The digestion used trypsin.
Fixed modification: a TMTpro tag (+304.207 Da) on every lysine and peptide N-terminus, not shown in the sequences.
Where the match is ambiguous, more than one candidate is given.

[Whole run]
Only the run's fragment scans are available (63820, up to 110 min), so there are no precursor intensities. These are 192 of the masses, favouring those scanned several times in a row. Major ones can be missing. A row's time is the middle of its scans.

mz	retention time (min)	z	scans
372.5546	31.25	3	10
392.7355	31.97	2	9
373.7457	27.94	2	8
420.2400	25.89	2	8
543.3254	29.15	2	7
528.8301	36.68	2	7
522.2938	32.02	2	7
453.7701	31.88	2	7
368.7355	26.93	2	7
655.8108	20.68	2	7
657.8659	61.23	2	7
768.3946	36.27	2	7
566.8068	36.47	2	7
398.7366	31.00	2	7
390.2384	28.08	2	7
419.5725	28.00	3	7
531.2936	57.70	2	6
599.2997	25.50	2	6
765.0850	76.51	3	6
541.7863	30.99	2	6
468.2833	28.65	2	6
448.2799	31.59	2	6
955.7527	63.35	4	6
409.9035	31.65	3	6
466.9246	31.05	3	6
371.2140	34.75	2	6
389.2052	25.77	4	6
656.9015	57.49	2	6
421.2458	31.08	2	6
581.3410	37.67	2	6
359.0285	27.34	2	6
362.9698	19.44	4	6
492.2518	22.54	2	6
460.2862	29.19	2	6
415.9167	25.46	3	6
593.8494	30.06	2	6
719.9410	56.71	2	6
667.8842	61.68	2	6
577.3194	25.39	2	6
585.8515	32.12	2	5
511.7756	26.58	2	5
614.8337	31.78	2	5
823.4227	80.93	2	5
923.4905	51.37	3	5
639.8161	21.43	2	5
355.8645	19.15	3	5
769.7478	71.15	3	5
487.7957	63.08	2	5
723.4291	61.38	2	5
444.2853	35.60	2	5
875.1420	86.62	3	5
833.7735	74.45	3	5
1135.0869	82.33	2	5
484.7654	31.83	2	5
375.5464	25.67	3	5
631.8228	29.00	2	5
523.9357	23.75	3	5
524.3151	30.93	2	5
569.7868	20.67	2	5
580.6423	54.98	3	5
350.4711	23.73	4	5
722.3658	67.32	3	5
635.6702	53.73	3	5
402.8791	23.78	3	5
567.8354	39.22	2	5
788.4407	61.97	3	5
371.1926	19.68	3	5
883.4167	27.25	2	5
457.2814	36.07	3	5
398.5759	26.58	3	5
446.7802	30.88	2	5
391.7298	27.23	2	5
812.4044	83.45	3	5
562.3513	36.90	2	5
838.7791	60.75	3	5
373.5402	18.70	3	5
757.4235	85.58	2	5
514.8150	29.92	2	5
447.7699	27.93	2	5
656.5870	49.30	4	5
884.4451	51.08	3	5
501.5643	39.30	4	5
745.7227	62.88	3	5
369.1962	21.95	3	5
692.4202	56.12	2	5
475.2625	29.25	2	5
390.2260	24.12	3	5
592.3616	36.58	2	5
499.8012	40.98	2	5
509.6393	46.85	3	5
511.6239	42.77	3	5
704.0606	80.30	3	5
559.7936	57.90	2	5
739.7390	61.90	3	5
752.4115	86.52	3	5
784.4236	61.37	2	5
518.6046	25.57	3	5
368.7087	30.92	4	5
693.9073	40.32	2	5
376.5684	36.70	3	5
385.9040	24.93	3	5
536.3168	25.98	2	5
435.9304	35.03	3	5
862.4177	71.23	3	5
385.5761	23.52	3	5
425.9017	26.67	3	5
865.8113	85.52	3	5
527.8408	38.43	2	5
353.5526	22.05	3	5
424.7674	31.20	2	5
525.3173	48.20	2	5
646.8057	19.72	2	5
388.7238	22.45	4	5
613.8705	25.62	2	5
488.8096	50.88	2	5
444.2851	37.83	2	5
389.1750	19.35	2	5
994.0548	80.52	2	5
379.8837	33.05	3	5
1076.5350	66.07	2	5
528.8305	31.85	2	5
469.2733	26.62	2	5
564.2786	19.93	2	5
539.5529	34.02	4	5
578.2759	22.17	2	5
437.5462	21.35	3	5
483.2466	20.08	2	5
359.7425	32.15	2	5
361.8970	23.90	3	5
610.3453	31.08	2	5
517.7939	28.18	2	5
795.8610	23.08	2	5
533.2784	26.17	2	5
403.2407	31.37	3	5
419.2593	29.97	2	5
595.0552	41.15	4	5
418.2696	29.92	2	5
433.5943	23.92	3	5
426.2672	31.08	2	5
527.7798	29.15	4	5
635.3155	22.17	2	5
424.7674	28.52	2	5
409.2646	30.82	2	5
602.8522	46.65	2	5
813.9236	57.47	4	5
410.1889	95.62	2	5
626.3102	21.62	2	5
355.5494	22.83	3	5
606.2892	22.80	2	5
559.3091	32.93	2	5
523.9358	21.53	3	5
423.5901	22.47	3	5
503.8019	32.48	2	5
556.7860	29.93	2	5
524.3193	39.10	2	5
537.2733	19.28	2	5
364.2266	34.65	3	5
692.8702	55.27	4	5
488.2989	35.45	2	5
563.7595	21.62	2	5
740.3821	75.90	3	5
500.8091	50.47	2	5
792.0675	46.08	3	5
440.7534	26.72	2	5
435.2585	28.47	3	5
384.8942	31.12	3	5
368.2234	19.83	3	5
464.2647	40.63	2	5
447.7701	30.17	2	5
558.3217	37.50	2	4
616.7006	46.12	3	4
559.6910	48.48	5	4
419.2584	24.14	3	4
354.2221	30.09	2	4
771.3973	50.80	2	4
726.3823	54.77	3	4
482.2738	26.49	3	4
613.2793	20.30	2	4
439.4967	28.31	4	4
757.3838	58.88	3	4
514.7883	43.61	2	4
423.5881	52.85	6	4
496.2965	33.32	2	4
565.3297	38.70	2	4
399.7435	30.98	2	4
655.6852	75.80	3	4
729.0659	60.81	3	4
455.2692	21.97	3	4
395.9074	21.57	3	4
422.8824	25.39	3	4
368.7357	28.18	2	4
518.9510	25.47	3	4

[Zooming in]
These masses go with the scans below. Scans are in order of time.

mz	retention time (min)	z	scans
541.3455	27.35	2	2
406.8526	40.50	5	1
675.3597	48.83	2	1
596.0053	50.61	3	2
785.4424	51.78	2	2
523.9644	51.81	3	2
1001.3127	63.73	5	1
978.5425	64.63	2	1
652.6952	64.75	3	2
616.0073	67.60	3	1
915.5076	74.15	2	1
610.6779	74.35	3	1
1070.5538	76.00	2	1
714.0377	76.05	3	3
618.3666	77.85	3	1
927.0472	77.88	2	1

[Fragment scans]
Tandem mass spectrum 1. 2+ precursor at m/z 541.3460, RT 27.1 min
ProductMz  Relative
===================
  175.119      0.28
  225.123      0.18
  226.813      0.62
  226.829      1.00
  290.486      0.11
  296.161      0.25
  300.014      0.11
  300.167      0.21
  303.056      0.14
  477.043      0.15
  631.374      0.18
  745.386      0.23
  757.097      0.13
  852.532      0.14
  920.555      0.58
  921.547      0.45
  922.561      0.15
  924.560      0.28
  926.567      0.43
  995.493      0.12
ID: unknown

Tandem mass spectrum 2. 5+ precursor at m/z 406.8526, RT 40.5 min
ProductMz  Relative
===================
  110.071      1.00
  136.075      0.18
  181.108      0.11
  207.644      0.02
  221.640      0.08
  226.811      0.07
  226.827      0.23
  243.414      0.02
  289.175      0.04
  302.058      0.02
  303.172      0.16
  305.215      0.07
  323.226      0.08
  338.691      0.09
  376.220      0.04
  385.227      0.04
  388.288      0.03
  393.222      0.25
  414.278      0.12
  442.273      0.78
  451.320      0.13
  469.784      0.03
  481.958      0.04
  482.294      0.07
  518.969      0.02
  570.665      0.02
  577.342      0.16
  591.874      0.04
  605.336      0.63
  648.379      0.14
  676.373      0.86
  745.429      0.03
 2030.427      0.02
ID: not identified

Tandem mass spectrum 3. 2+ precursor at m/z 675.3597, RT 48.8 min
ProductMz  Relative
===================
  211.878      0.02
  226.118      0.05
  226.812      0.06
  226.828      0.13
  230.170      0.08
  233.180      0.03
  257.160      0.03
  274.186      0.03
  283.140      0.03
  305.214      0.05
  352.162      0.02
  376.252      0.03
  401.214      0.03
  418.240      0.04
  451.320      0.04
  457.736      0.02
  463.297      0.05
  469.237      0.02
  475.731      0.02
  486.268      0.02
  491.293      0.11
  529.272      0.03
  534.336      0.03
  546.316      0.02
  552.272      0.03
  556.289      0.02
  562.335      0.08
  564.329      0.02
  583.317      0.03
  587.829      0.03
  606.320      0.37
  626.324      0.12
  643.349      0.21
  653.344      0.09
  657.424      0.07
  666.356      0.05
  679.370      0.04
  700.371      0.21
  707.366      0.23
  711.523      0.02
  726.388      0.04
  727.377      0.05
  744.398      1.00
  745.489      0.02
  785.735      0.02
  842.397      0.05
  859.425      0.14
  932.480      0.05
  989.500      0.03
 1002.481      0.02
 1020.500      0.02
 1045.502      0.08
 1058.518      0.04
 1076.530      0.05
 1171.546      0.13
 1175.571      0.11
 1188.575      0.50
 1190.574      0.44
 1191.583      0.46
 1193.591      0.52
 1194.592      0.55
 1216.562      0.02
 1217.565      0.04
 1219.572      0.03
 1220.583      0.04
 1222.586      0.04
ID: WDTPQGSVR
Probability correct: 99%
Fragment annotation: 274.186 [y2]; 418.240 [y4]; 643.349 [y6]; 744.398 [y7]; 859.425 [y8]; 491.293 [b1]; 606.320 [b2]; 707.366 [b3]; 932.480 [b5]; 989.500 [b6]; 1076.530 [b7]; 257.160 [y2-17]; 401.214 [y4-17]; 529.272 [y5-17]; 626.324 [y6-17]; 726.388 [y7-18]; 727.377 [y7-17]; 842.397 [y8-17]; 1058.518 [b7-18]; 463.297 [a1]; 679.370 [a3]; 666.356 [precursor-18(2+)]; 283.140 [internal PQG]; 469.237 [internal PQGSV]; 305.214 [tag ion]

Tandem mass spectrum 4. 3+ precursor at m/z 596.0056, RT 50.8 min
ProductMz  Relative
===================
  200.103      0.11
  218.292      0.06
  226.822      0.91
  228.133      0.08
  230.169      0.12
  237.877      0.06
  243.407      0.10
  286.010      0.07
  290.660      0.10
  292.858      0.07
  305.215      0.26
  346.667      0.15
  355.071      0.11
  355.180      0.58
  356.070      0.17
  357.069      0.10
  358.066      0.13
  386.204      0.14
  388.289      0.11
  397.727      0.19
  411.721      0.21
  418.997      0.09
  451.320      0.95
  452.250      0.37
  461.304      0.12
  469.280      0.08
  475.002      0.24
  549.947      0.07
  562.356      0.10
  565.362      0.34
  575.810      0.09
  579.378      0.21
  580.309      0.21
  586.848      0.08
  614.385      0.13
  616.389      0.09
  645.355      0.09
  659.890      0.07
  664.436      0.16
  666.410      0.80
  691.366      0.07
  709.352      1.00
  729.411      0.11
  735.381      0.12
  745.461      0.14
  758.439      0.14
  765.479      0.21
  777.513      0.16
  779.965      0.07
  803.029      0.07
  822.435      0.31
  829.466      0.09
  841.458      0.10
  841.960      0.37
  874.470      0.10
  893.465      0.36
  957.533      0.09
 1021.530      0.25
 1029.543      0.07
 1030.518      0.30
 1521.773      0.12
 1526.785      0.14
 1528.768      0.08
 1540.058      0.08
ID: M[+15.9949]QELAQVSQK
Probability correct: 99%
Fragment annotation: 451.320 [y1]; 579.378 [y2]; 666.410 [y3]; 765.479 [y4]; 452.250 [b1]; 580.309 [b2]; 709.352 [b3]; 822.435 [b4]; 893.465 [b5]; 1021.530 [b6]; 562.356 [y2-17]; 645.355 [b3-64]; 758.439 [b4-64]; 957.533 [b6-64]; 386.204 [internal AQVS]; 305.215 [tag ion]

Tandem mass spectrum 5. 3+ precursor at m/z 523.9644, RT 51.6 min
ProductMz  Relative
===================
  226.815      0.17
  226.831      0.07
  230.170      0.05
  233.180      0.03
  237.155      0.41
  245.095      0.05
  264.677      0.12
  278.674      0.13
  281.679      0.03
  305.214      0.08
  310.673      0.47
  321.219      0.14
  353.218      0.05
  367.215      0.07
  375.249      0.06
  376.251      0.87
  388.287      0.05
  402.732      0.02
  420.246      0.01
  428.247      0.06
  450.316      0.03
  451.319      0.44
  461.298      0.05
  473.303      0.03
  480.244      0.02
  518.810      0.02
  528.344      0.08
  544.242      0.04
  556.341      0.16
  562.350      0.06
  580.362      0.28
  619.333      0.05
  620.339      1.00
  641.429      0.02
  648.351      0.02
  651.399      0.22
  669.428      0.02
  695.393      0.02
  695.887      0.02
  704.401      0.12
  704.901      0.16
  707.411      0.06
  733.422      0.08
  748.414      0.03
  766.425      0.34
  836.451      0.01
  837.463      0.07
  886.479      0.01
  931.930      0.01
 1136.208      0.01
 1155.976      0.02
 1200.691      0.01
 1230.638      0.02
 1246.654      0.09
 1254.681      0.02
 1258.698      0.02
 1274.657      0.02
ID: APM[+15.9949]IADAEK
Probability correct: 99%
Fragment annotation: 451.319 [y1]; 580.362 [y2]; 651.399 [y3]; 766.425 [y4]; 837.463 [y5]; 376.251 [b1]; 473.303 [b2]; 620.339 [b3]; 733.422 [b4]; 562.350 [y2-18]; 281.679 [y2-18(2+)]; 748.414 [y4-18]; 556.341 [b3-64]; 669.428 [b4-64]; 245.095 [internal PM[+15.9949]]; 544.242 [internal PM[+15.9949]IAD]; 305.214 [tag ion]

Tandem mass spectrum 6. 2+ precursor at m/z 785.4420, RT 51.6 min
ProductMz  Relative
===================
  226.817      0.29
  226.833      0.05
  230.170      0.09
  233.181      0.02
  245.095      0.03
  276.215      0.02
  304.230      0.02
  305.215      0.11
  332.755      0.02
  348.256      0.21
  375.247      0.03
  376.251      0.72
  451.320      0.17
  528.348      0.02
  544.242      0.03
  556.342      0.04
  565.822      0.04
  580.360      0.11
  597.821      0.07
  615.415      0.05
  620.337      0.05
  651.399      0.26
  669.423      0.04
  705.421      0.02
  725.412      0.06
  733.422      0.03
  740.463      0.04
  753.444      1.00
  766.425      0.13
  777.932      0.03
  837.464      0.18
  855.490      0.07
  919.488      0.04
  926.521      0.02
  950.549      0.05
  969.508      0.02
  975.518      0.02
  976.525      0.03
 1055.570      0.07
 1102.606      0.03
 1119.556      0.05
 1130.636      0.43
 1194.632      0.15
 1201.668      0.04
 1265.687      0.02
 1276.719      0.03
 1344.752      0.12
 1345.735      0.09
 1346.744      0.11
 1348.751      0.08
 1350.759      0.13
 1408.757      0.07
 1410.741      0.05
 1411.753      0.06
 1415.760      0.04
Same neutral mass as scan 5, at another charge and at about the same time. Recurring here: that scan's b1, b3, b4, y1, y2, y3, y4 and y5.
ID: APM[+15.9949]IADAEK
Probability correct: 99%
Fragment annotation: 451.320 [y1]; 580.360 [y2]; 651.399 [y3]; 766.425 [y4]; 837.464 [y5]; 950.549 [y6]; 1194.632 [y8]; 597.821 [y8(2+)]; 376.251 [b1]; 620.337 [b3]; 733.422 [b4]; 919.488 [b6]; 1119.556 [b8]; 1130.636 [y8-64]; 565.822 [y8-64(2+)]; 556.342 [b3-64]; 669.423 [b4-64]; 740.463 [b5-64]; 855.490 [b6-64]; 926.521 [b7-64]; 1055.570 [b8-64]; 348.256 [a1]; 753.444 [precursor-64(2+)]; 544.242 [internal PM[+15.9949]IAD]; 305.215 [tag ion]

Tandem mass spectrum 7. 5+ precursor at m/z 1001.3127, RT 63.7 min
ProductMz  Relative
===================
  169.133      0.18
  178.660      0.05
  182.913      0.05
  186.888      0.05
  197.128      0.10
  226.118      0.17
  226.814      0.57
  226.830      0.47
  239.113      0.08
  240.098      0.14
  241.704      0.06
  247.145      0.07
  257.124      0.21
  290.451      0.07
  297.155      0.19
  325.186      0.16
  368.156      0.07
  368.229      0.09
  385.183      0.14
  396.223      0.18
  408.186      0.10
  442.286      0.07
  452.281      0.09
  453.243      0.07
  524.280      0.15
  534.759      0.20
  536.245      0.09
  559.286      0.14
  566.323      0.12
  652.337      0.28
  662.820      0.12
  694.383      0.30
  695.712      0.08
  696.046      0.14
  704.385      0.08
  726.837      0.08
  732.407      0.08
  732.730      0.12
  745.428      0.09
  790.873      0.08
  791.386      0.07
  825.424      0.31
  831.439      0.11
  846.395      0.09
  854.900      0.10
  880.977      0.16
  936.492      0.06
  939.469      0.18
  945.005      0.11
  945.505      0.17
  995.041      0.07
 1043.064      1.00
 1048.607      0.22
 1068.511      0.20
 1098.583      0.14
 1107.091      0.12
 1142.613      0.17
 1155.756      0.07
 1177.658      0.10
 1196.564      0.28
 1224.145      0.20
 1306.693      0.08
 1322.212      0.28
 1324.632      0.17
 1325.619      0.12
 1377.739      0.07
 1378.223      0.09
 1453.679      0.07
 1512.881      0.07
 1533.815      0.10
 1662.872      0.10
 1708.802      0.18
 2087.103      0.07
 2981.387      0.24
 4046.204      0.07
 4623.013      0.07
ID: FNQMNEQQQQQPQAVQQPVYAQPVQVQQVEEPKENTR
Probability correct: 99%
Fragment annotation: 1048.607 [y6]; 1177.658 [y7]; 1306.693 [y8]; 1533.815 [y10]; 831.439 [y11(2+)]; 880.977 [y12(2+)]; 945.005 [y13(2+)]; 1043.064 [y15(2+)]; 695.712 [y15(3+)]; 1107.091 [y16(2+)]; 1142.613 [y17(2+)]; 1224.145 [y18(2+)]; 1322.212 [y20(2+)]; 452.281 [b1]; 566.323 [b2]; 694.383 [b3]; 825.424 [b4]; 939.469 [b5]; 1068.511 [b6]; 1196.564 [b7]; 1324.632 [b8]; 1708.802 [b11]; 936.492 [y13-17(2+)]; 1098.583 [y16-17(2+)]; 169.133 [internal PV-28]; 197.128 [internal PV]; 226.118 [internal QP]; 257.124 [internal QQ]; 297.155 [internal PQA]; 325.186 [internal QPV]; 385.183 [internal QQQ]; 396.223 [internal PQAV]; 453.243 [internal VQQP]; 524.280 [internal PQAVQ]; 559.286 [internal PVYAQ]; 652.337 [internal PQAVQQ]; 696.046 [y15(3+) iso1]; 945.505 [y13(2+) iso1]

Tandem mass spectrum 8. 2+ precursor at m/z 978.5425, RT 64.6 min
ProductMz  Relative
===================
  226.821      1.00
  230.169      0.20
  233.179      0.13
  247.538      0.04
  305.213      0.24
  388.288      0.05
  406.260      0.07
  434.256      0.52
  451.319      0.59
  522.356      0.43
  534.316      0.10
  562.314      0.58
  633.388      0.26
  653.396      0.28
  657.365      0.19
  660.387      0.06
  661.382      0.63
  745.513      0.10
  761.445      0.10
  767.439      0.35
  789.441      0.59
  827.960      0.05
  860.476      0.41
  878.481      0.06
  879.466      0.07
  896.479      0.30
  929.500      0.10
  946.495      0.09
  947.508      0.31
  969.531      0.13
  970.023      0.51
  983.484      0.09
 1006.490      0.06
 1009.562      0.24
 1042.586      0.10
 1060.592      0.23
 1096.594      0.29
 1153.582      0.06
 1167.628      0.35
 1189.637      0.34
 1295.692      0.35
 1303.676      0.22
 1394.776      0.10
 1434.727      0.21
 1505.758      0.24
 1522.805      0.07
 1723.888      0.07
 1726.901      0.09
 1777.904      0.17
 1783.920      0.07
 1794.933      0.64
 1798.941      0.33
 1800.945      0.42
ID: EQVQASLENMAK
Probability correct: 99%
Fragment annotation: 451.319 [y1]; 522.356 [y2]; 653.396 [y3]; 767.439 [y4]; 896.479 [y5]; 1009.562 [y6]; 1096.594 [y7]; 1167.628 [y8]; 1295.692 [y9]; 1522.805 [y11]; 434.256 [b1]; 562.314 [b2]; 661.382 [b3]; 789.441 [b4]; 860.476 [b5]; 947.508 [b6]; 1060.592 [b7]; 1189.637 [b8]; 1303.676 [b9]; 1434.727 [b10]; 1505.758 [b11]; 929.500 [b6-18]; 1042.586 [b7-18]; 406.260 [a1]; 534.316 [a2]; 633.388 [a3]; 761.445 [a4]; 969.531 [precursor-18(2+)]; 970.023 [precursor-17(2+)]; 305.213 [tag ion]

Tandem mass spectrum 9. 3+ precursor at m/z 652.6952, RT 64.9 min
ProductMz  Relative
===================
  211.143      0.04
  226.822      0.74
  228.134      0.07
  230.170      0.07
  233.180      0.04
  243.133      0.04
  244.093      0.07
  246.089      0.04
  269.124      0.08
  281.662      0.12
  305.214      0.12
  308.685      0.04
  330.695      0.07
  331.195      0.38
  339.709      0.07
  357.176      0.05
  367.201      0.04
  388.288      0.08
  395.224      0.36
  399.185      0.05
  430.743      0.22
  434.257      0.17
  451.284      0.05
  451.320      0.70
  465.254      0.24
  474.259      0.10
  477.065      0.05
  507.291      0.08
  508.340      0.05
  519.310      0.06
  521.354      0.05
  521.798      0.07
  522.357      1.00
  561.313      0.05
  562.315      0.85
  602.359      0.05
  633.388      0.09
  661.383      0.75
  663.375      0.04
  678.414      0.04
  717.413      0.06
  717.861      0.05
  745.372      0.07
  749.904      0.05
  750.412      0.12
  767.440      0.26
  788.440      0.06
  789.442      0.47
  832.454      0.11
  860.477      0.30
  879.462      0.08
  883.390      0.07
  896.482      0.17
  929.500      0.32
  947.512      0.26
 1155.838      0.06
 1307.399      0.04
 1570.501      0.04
Same neutral mass as scan 8, in a different charge state and at about the same time. The peaks in common include scan 8's b3, b4, b5, b6, y1, y2, y4 and y5.
ID: EQVQASLENMAK
Probability correct: 99%
Fragment annotation: 451.320 [y1]; 522.357 [y2]; 767.440 [y4]; 896.482 [y5]; 434.257 [b1]; 562.315 [b2]; 661.383 [b3]; 789.442 [b4]; 860.477 [b5]; 947.512 [b6]; 750.412 [y4-17]; 879.462 [y5-17]; 929.500 [b6-18]; 633.388 [a3]; 228.134 [internal QV]; 243.133 [internal LE]; 244.093 [internal EN]; 246.089 [internal NM]; 357.176 [internal LEN]; 305.214 [tag ion]

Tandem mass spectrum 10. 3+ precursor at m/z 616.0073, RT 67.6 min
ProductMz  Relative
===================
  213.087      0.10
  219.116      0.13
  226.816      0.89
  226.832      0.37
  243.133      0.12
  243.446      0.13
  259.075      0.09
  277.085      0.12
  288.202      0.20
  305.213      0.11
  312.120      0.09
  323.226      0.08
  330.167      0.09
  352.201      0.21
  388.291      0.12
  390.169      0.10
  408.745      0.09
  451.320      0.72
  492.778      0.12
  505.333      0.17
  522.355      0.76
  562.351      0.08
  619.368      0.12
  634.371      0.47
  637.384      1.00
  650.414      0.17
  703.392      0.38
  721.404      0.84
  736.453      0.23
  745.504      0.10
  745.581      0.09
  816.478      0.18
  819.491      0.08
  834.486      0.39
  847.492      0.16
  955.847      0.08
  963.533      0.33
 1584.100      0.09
ID: SLESLEM[+15.9949]VDAK
Probability correct: 99%
Fragment annotation: 451.320 [y1]; 522.355 [y2]; 637.384 [y3]; 736.453 [y4]; 505.333 [b2]; 634.371 [b3]; 721.404 [b4]; 834.486 [b5]; 963.533 [b6]; 619.368 [y3-18]; 819.491 [y5-64]; 703.392 [b4-18]; 816.478 [b5-18]; 243.133 [internal LE]; 259.075 [internal EM[+15.9949]-18]; 277.085 [internal EM[+15.9949]]; 330.167 [internal LES]; 390.169 [internal LEM[+15.9949]]; 305.213 [tag ion]

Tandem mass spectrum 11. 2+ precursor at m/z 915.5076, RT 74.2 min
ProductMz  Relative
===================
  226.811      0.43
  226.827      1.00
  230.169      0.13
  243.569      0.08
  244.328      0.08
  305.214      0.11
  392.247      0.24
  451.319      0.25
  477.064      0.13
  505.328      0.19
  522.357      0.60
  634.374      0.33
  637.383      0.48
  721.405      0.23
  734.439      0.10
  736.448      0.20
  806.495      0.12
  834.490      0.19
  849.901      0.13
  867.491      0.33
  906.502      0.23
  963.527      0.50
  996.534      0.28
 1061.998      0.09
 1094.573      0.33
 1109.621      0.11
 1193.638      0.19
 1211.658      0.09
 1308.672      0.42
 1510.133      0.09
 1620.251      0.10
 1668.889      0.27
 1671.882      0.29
Relative to scan 10, this peptide measures about 16.00 Da lighter. Recurring here: that scan's b3, b4, b5, b6, y1, y2, y3 and y4.
ID: SLESLEMVDAK
Probability correct: 99%
Fragment annotation: 451.319 [y1]; 522.357 [y2]; 637.383 [y3]; 736.448 [y4]; 867.491 [y5]; 996.534 [y6]; 1109.621 [y7]; 392.247 [b1]; 505.328 [b2]; 634.374 [b3]; 721.405 [b4]; 834.490 [b5]; 963.527 [b6]; 1094.573 [b7]; 1193.638 [b8]; 1308.672 [b9]; 806.495 [a5]; 906.502 [precursor-18(2+)]; 305.214 [tag ion]

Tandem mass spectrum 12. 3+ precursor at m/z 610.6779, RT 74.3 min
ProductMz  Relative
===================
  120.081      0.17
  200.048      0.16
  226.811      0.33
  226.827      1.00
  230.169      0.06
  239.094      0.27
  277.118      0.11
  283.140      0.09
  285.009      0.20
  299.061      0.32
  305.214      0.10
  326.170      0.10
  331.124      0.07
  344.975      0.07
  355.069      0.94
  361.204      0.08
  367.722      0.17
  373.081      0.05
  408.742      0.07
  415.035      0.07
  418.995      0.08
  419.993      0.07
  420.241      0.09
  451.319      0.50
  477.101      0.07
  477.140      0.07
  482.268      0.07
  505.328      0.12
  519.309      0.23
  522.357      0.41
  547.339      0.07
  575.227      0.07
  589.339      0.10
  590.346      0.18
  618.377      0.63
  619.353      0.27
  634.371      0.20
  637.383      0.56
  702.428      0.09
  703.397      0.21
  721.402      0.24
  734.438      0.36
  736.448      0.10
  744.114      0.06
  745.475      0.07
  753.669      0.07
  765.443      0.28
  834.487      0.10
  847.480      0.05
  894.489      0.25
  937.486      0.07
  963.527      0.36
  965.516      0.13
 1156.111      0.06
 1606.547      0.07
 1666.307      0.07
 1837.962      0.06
The same neutral mass as scan 11, at another charge and at about the same time. Recurring here: that scan's b3, b4, b5, b6, y1, y2, y3 and y4.
ID: SLESLEMVDAK
Probability correct: 99%
Fragment annotation: 451.319 [y1]; 522.357 [y2]; 637.383 [y3]; 736.448 [y4]; 505.328 [b2]; 634.371 [b3]; 721.402 [b4]; 834.487 [b5]; 963.527 [b6]; 703.397 [b4-18]; 305.214 [tag ion]

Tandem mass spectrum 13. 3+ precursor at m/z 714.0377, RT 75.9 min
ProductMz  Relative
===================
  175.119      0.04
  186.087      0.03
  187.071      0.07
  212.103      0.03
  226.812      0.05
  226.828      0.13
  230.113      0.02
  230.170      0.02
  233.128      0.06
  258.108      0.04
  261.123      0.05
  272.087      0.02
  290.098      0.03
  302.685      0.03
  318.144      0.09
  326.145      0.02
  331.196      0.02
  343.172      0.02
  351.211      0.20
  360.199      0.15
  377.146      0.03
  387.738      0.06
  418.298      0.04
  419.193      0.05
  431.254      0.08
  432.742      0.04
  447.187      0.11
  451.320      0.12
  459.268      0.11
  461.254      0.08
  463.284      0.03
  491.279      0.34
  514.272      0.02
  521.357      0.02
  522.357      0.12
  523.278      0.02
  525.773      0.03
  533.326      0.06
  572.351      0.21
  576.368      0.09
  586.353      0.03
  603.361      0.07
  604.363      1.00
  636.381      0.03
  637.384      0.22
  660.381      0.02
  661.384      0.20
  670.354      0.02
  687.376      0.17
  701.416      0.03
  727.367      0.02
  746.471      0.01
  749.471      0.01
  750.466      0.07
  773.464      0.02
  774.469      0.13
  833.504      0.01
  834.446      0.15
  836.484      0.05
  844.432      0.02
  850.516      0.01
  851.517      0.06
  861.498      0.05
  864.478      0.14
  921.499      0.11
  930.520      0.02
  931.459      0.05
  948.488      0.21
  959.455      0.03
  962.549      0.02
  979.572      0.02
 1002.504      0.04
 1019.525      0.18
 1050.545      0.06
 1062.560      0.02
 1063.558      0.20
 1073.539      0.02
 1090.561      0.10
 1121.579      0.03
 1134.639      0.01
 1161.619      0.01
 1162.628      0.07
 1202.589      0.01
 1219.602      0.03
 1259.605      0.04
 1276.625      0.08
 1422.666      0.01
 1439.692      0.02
ID: GELPYGEAANFDLVGQR
Probability correct: 99%
Fragment annotation: 175.119 [y1]; 360.199 [y3]; 459.268 [y4]; 572.351 [y5]; 687.376 [y6]; 834.446 [y7]; 948.488 [y8]; 1019.525 [y9]; 1090.561 [y10]; 1219.602 [y11]; 1276.625 [y12]; 1439.692 [y13]; 491.279 [b2]; 604.363 [b3]; 701.416 [b4]; 864.478 [b5]; 921.499 [b6]; 1050.545 [b7]; 1121.579 [b8]; 343.172 [y3-17]; 670.354 [y6-17]; 931.459 [y8-17]; 1002.504 [y9-17]; 1073.539 [y10-17]; 1202.589 [y11-17]; 1259.605 [y12-17]; 1422.666 [y13-17]; 586.353 [b3-18]; 463.284 [a2]; 576.368 [a3]; 836.484 [a5]; 186.087 [internal AN]; 187.071 [internal GE]; 233.128 [internal PY-28]; 258.108 [internal GEA]; 261.123 [internal PY]; 318.144 [internal PYG]; 377.146 [internal NFD]; 447.187 [internal PYGE]

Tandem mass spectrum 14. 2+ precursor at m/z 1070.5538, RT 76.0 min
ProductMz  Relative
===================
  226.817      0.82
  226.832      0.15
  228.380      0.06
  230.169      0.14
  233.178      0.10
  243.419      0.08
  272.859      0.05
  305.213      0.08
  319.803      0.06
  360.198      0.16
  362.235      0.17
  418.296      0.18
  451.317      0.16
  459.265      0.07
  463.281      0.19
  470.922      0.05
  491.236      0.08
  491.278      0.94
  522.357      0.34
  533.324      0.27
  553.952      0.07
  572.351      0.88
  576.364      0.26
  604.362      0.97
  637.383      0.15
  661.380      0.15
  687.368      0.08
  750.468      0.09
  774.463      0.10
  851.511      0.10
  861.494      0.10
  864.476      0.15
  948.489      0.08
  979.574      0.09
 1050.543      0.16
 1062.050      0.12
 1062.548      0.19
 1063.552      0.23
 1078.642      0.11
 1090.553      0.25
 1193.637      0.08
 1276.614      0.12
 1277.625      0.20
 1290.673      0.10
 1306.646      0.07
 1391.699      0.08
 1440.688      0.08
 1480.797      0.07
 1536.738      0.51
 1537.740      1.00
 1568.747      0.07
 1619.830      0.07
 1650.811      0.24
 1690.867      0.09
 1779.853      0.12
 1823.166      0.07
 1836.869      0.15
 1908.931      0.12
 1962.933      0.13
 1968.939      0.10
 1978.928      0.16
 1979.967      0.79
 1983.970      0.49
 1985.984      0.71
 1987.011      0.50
The same neutral mass as scan 13, in a different charge state and at about the same time. Recurring here: that scan's b7, y3, y4, y5, y6, y8, y10 and y12.
ID: GELPYGEAANFDLVGQR
Probability correct: 99%
Fragment annotation: 360.198 [y3]; 459.265 [y4]; 572.351 [y5]; 687.368 [y6]; 948.489 [y8]; 1090.553 [y10]; 1276.614 [y12]; 1536.738 [y14]; 362.235 [b1]; 491.278 [b2]; 604.362 [b3]; 864.476 [b5]; 1050.543 [b7]; 1306.646 [b10]; 1568.747 [b12]; 463.281 [a2]; 576.364 [a3]; 1062.050 [precursor-17(2+)]; 305.213 [tag ion]; 1062.548 [precursor-17(2+) iso1]

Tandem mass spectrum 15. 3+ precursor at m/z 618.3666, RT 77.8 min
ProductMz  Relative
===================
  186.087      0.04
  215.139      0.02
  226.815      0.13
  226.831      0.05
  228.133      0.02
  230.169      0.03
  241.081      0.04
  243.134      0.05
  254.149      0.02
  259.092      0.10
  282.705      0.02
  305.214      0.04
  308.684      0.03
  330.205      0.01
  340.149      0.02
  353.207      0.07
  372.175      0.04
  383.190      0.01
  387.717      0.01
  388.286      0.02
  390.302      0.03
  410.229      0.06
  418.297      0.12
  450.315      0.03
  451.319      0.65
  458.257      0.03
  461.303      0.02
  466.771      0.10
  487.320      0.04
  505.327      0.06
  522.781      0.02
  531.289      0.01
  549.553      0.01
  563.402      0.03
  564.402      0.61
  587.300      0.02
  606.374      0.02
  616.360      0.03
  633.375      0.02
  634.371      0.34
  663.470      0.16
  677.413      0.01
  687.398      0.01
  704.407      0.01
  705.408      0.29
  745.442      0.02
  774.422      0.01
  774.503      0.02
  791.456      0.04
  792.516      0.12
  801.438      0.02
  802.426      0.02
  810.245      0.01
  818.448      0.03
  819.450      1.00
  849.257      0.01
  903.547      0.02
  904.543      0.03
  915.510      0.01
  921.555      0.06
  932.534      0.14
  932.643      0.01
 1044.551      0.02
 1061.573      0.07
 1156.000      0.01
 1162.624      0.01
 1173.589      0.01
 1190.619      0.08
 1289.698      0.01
ID: ISEANIEEVIK
Probability correct: 99%
Fragment annotation: 451.319 [y1]; 564.402 [y2]; 282.705 [y2(2+)]; 663.470 [y3]; 792.516 [y4]; 921.555 [y5]; 418.297 [b1]; 505.327 [b2]; 634.371 [b3]; 705.408 [b4]; 819.450 [b5]; 932.534 [b6]; 1061.573 [b7]; 1190.619 [b8]; 1289.698 [b9]; 774.503 [y4-18]; 903.547 [y5-18]; 487.320 [b2-18]; 616.360 [b3-18]; 687.398 [b4-18]; 801.438 [b5-18]; 802.426 [b5-17]; 915.510 [b6-17]; 1044.551 [b7-17]; 1173.589 [b8-17]; 390.302 [a1]; 606.374 [a3]; 677.413 [a4]; 791.456 [a5]; 904.543 [a6]; 1162.624 [a8]; 186.087 [internal AN]; 215.139 [internal IE-28]; 228.133 [internal NI]; 241.081 [internal EE-18]; 243.134 [internal IE]; 259.092 [internal EE]; 372.175 [internal IEE]; 305.214 [tag ion]

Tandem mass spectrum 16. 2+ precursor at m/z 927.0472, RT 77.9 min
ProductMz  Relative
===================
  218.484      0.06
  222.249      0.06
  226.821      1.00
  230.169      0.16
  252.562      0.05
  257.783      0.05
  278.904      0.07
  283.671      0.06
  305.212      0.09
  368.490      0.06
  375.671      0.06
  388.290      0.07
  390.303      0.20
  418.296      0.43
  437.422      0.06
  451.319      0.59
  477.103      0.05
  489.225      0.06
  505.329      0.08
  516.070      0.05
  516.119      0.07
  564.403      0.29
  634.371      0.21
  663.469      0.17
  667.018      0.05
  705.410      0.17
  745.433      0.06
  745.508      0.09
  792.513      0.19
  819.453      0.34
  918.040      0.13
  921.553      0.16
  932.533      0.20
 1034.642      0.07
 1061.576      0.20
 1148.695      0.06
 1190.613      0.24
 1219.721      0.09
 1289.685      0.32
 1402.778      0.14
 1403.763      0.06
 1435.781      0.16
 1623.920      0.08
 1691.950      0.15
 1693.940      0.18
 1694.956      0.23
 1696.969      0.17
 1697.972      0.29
The same neutral mass as scan 15, at another charge and at about the same time. The peaks in common include that scan's b7, b8, b9, y1, y2, y3, y4 and y5.
ID: ISEANIEEVIK
Probability correct: 99%
Fragment annotation: 451.319 [y1]; 564.403 [y2]; 663.469 [y3]; 792.513 [y4]; 921.553 [y5]; 1034.642 [y6]; 1148.695 [y7]; 1219.721 [y8]; 1435.781 [y10]; 418.296 [b1]; 505.329 [b2]; 634.371 [b3]; 705.410 [b4]; 819.453 [b5]; 932.533 [b6]; 1061.576 [b7]; 1190.613 [b8]; 1289.685 [b9]; 1402.778 [b10]; 390.303 [a1]; 918.040 [precursor-18(2+)]; 305.212 [tag ion]

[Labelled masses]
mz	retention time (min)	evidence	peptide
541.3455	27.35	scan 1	unknown
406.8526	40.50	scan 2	unknown
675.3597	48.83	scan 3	WDTPQGSVR
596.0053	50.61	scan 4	M[+15.9949]QELAQVSQK
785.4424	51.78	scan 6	APM[+15.9949]IADAEK
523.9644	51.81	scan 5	APM[+15.9949]IADAEK
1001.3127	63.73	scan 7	FNQMNEQQQQQPQAVQQPVYAQPVQVQQVEEPKENTR
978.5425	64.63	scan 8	EQVQASLENMAK
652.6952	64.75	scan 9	EQVQASLENMAK
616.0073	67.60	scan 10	SLESLEM[+15.9949]VDAK
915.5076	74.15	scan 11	SLESLEMVDAK
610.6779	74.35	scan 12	SLESLEMVDAK
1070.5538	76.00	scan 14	GELPYGEAANFDLVGQR
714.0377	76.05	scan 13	GELPYGEAANFDLVGQR
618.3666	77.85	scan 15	ISEANIEEVIK
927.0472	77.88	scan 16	ISEANIEEVIK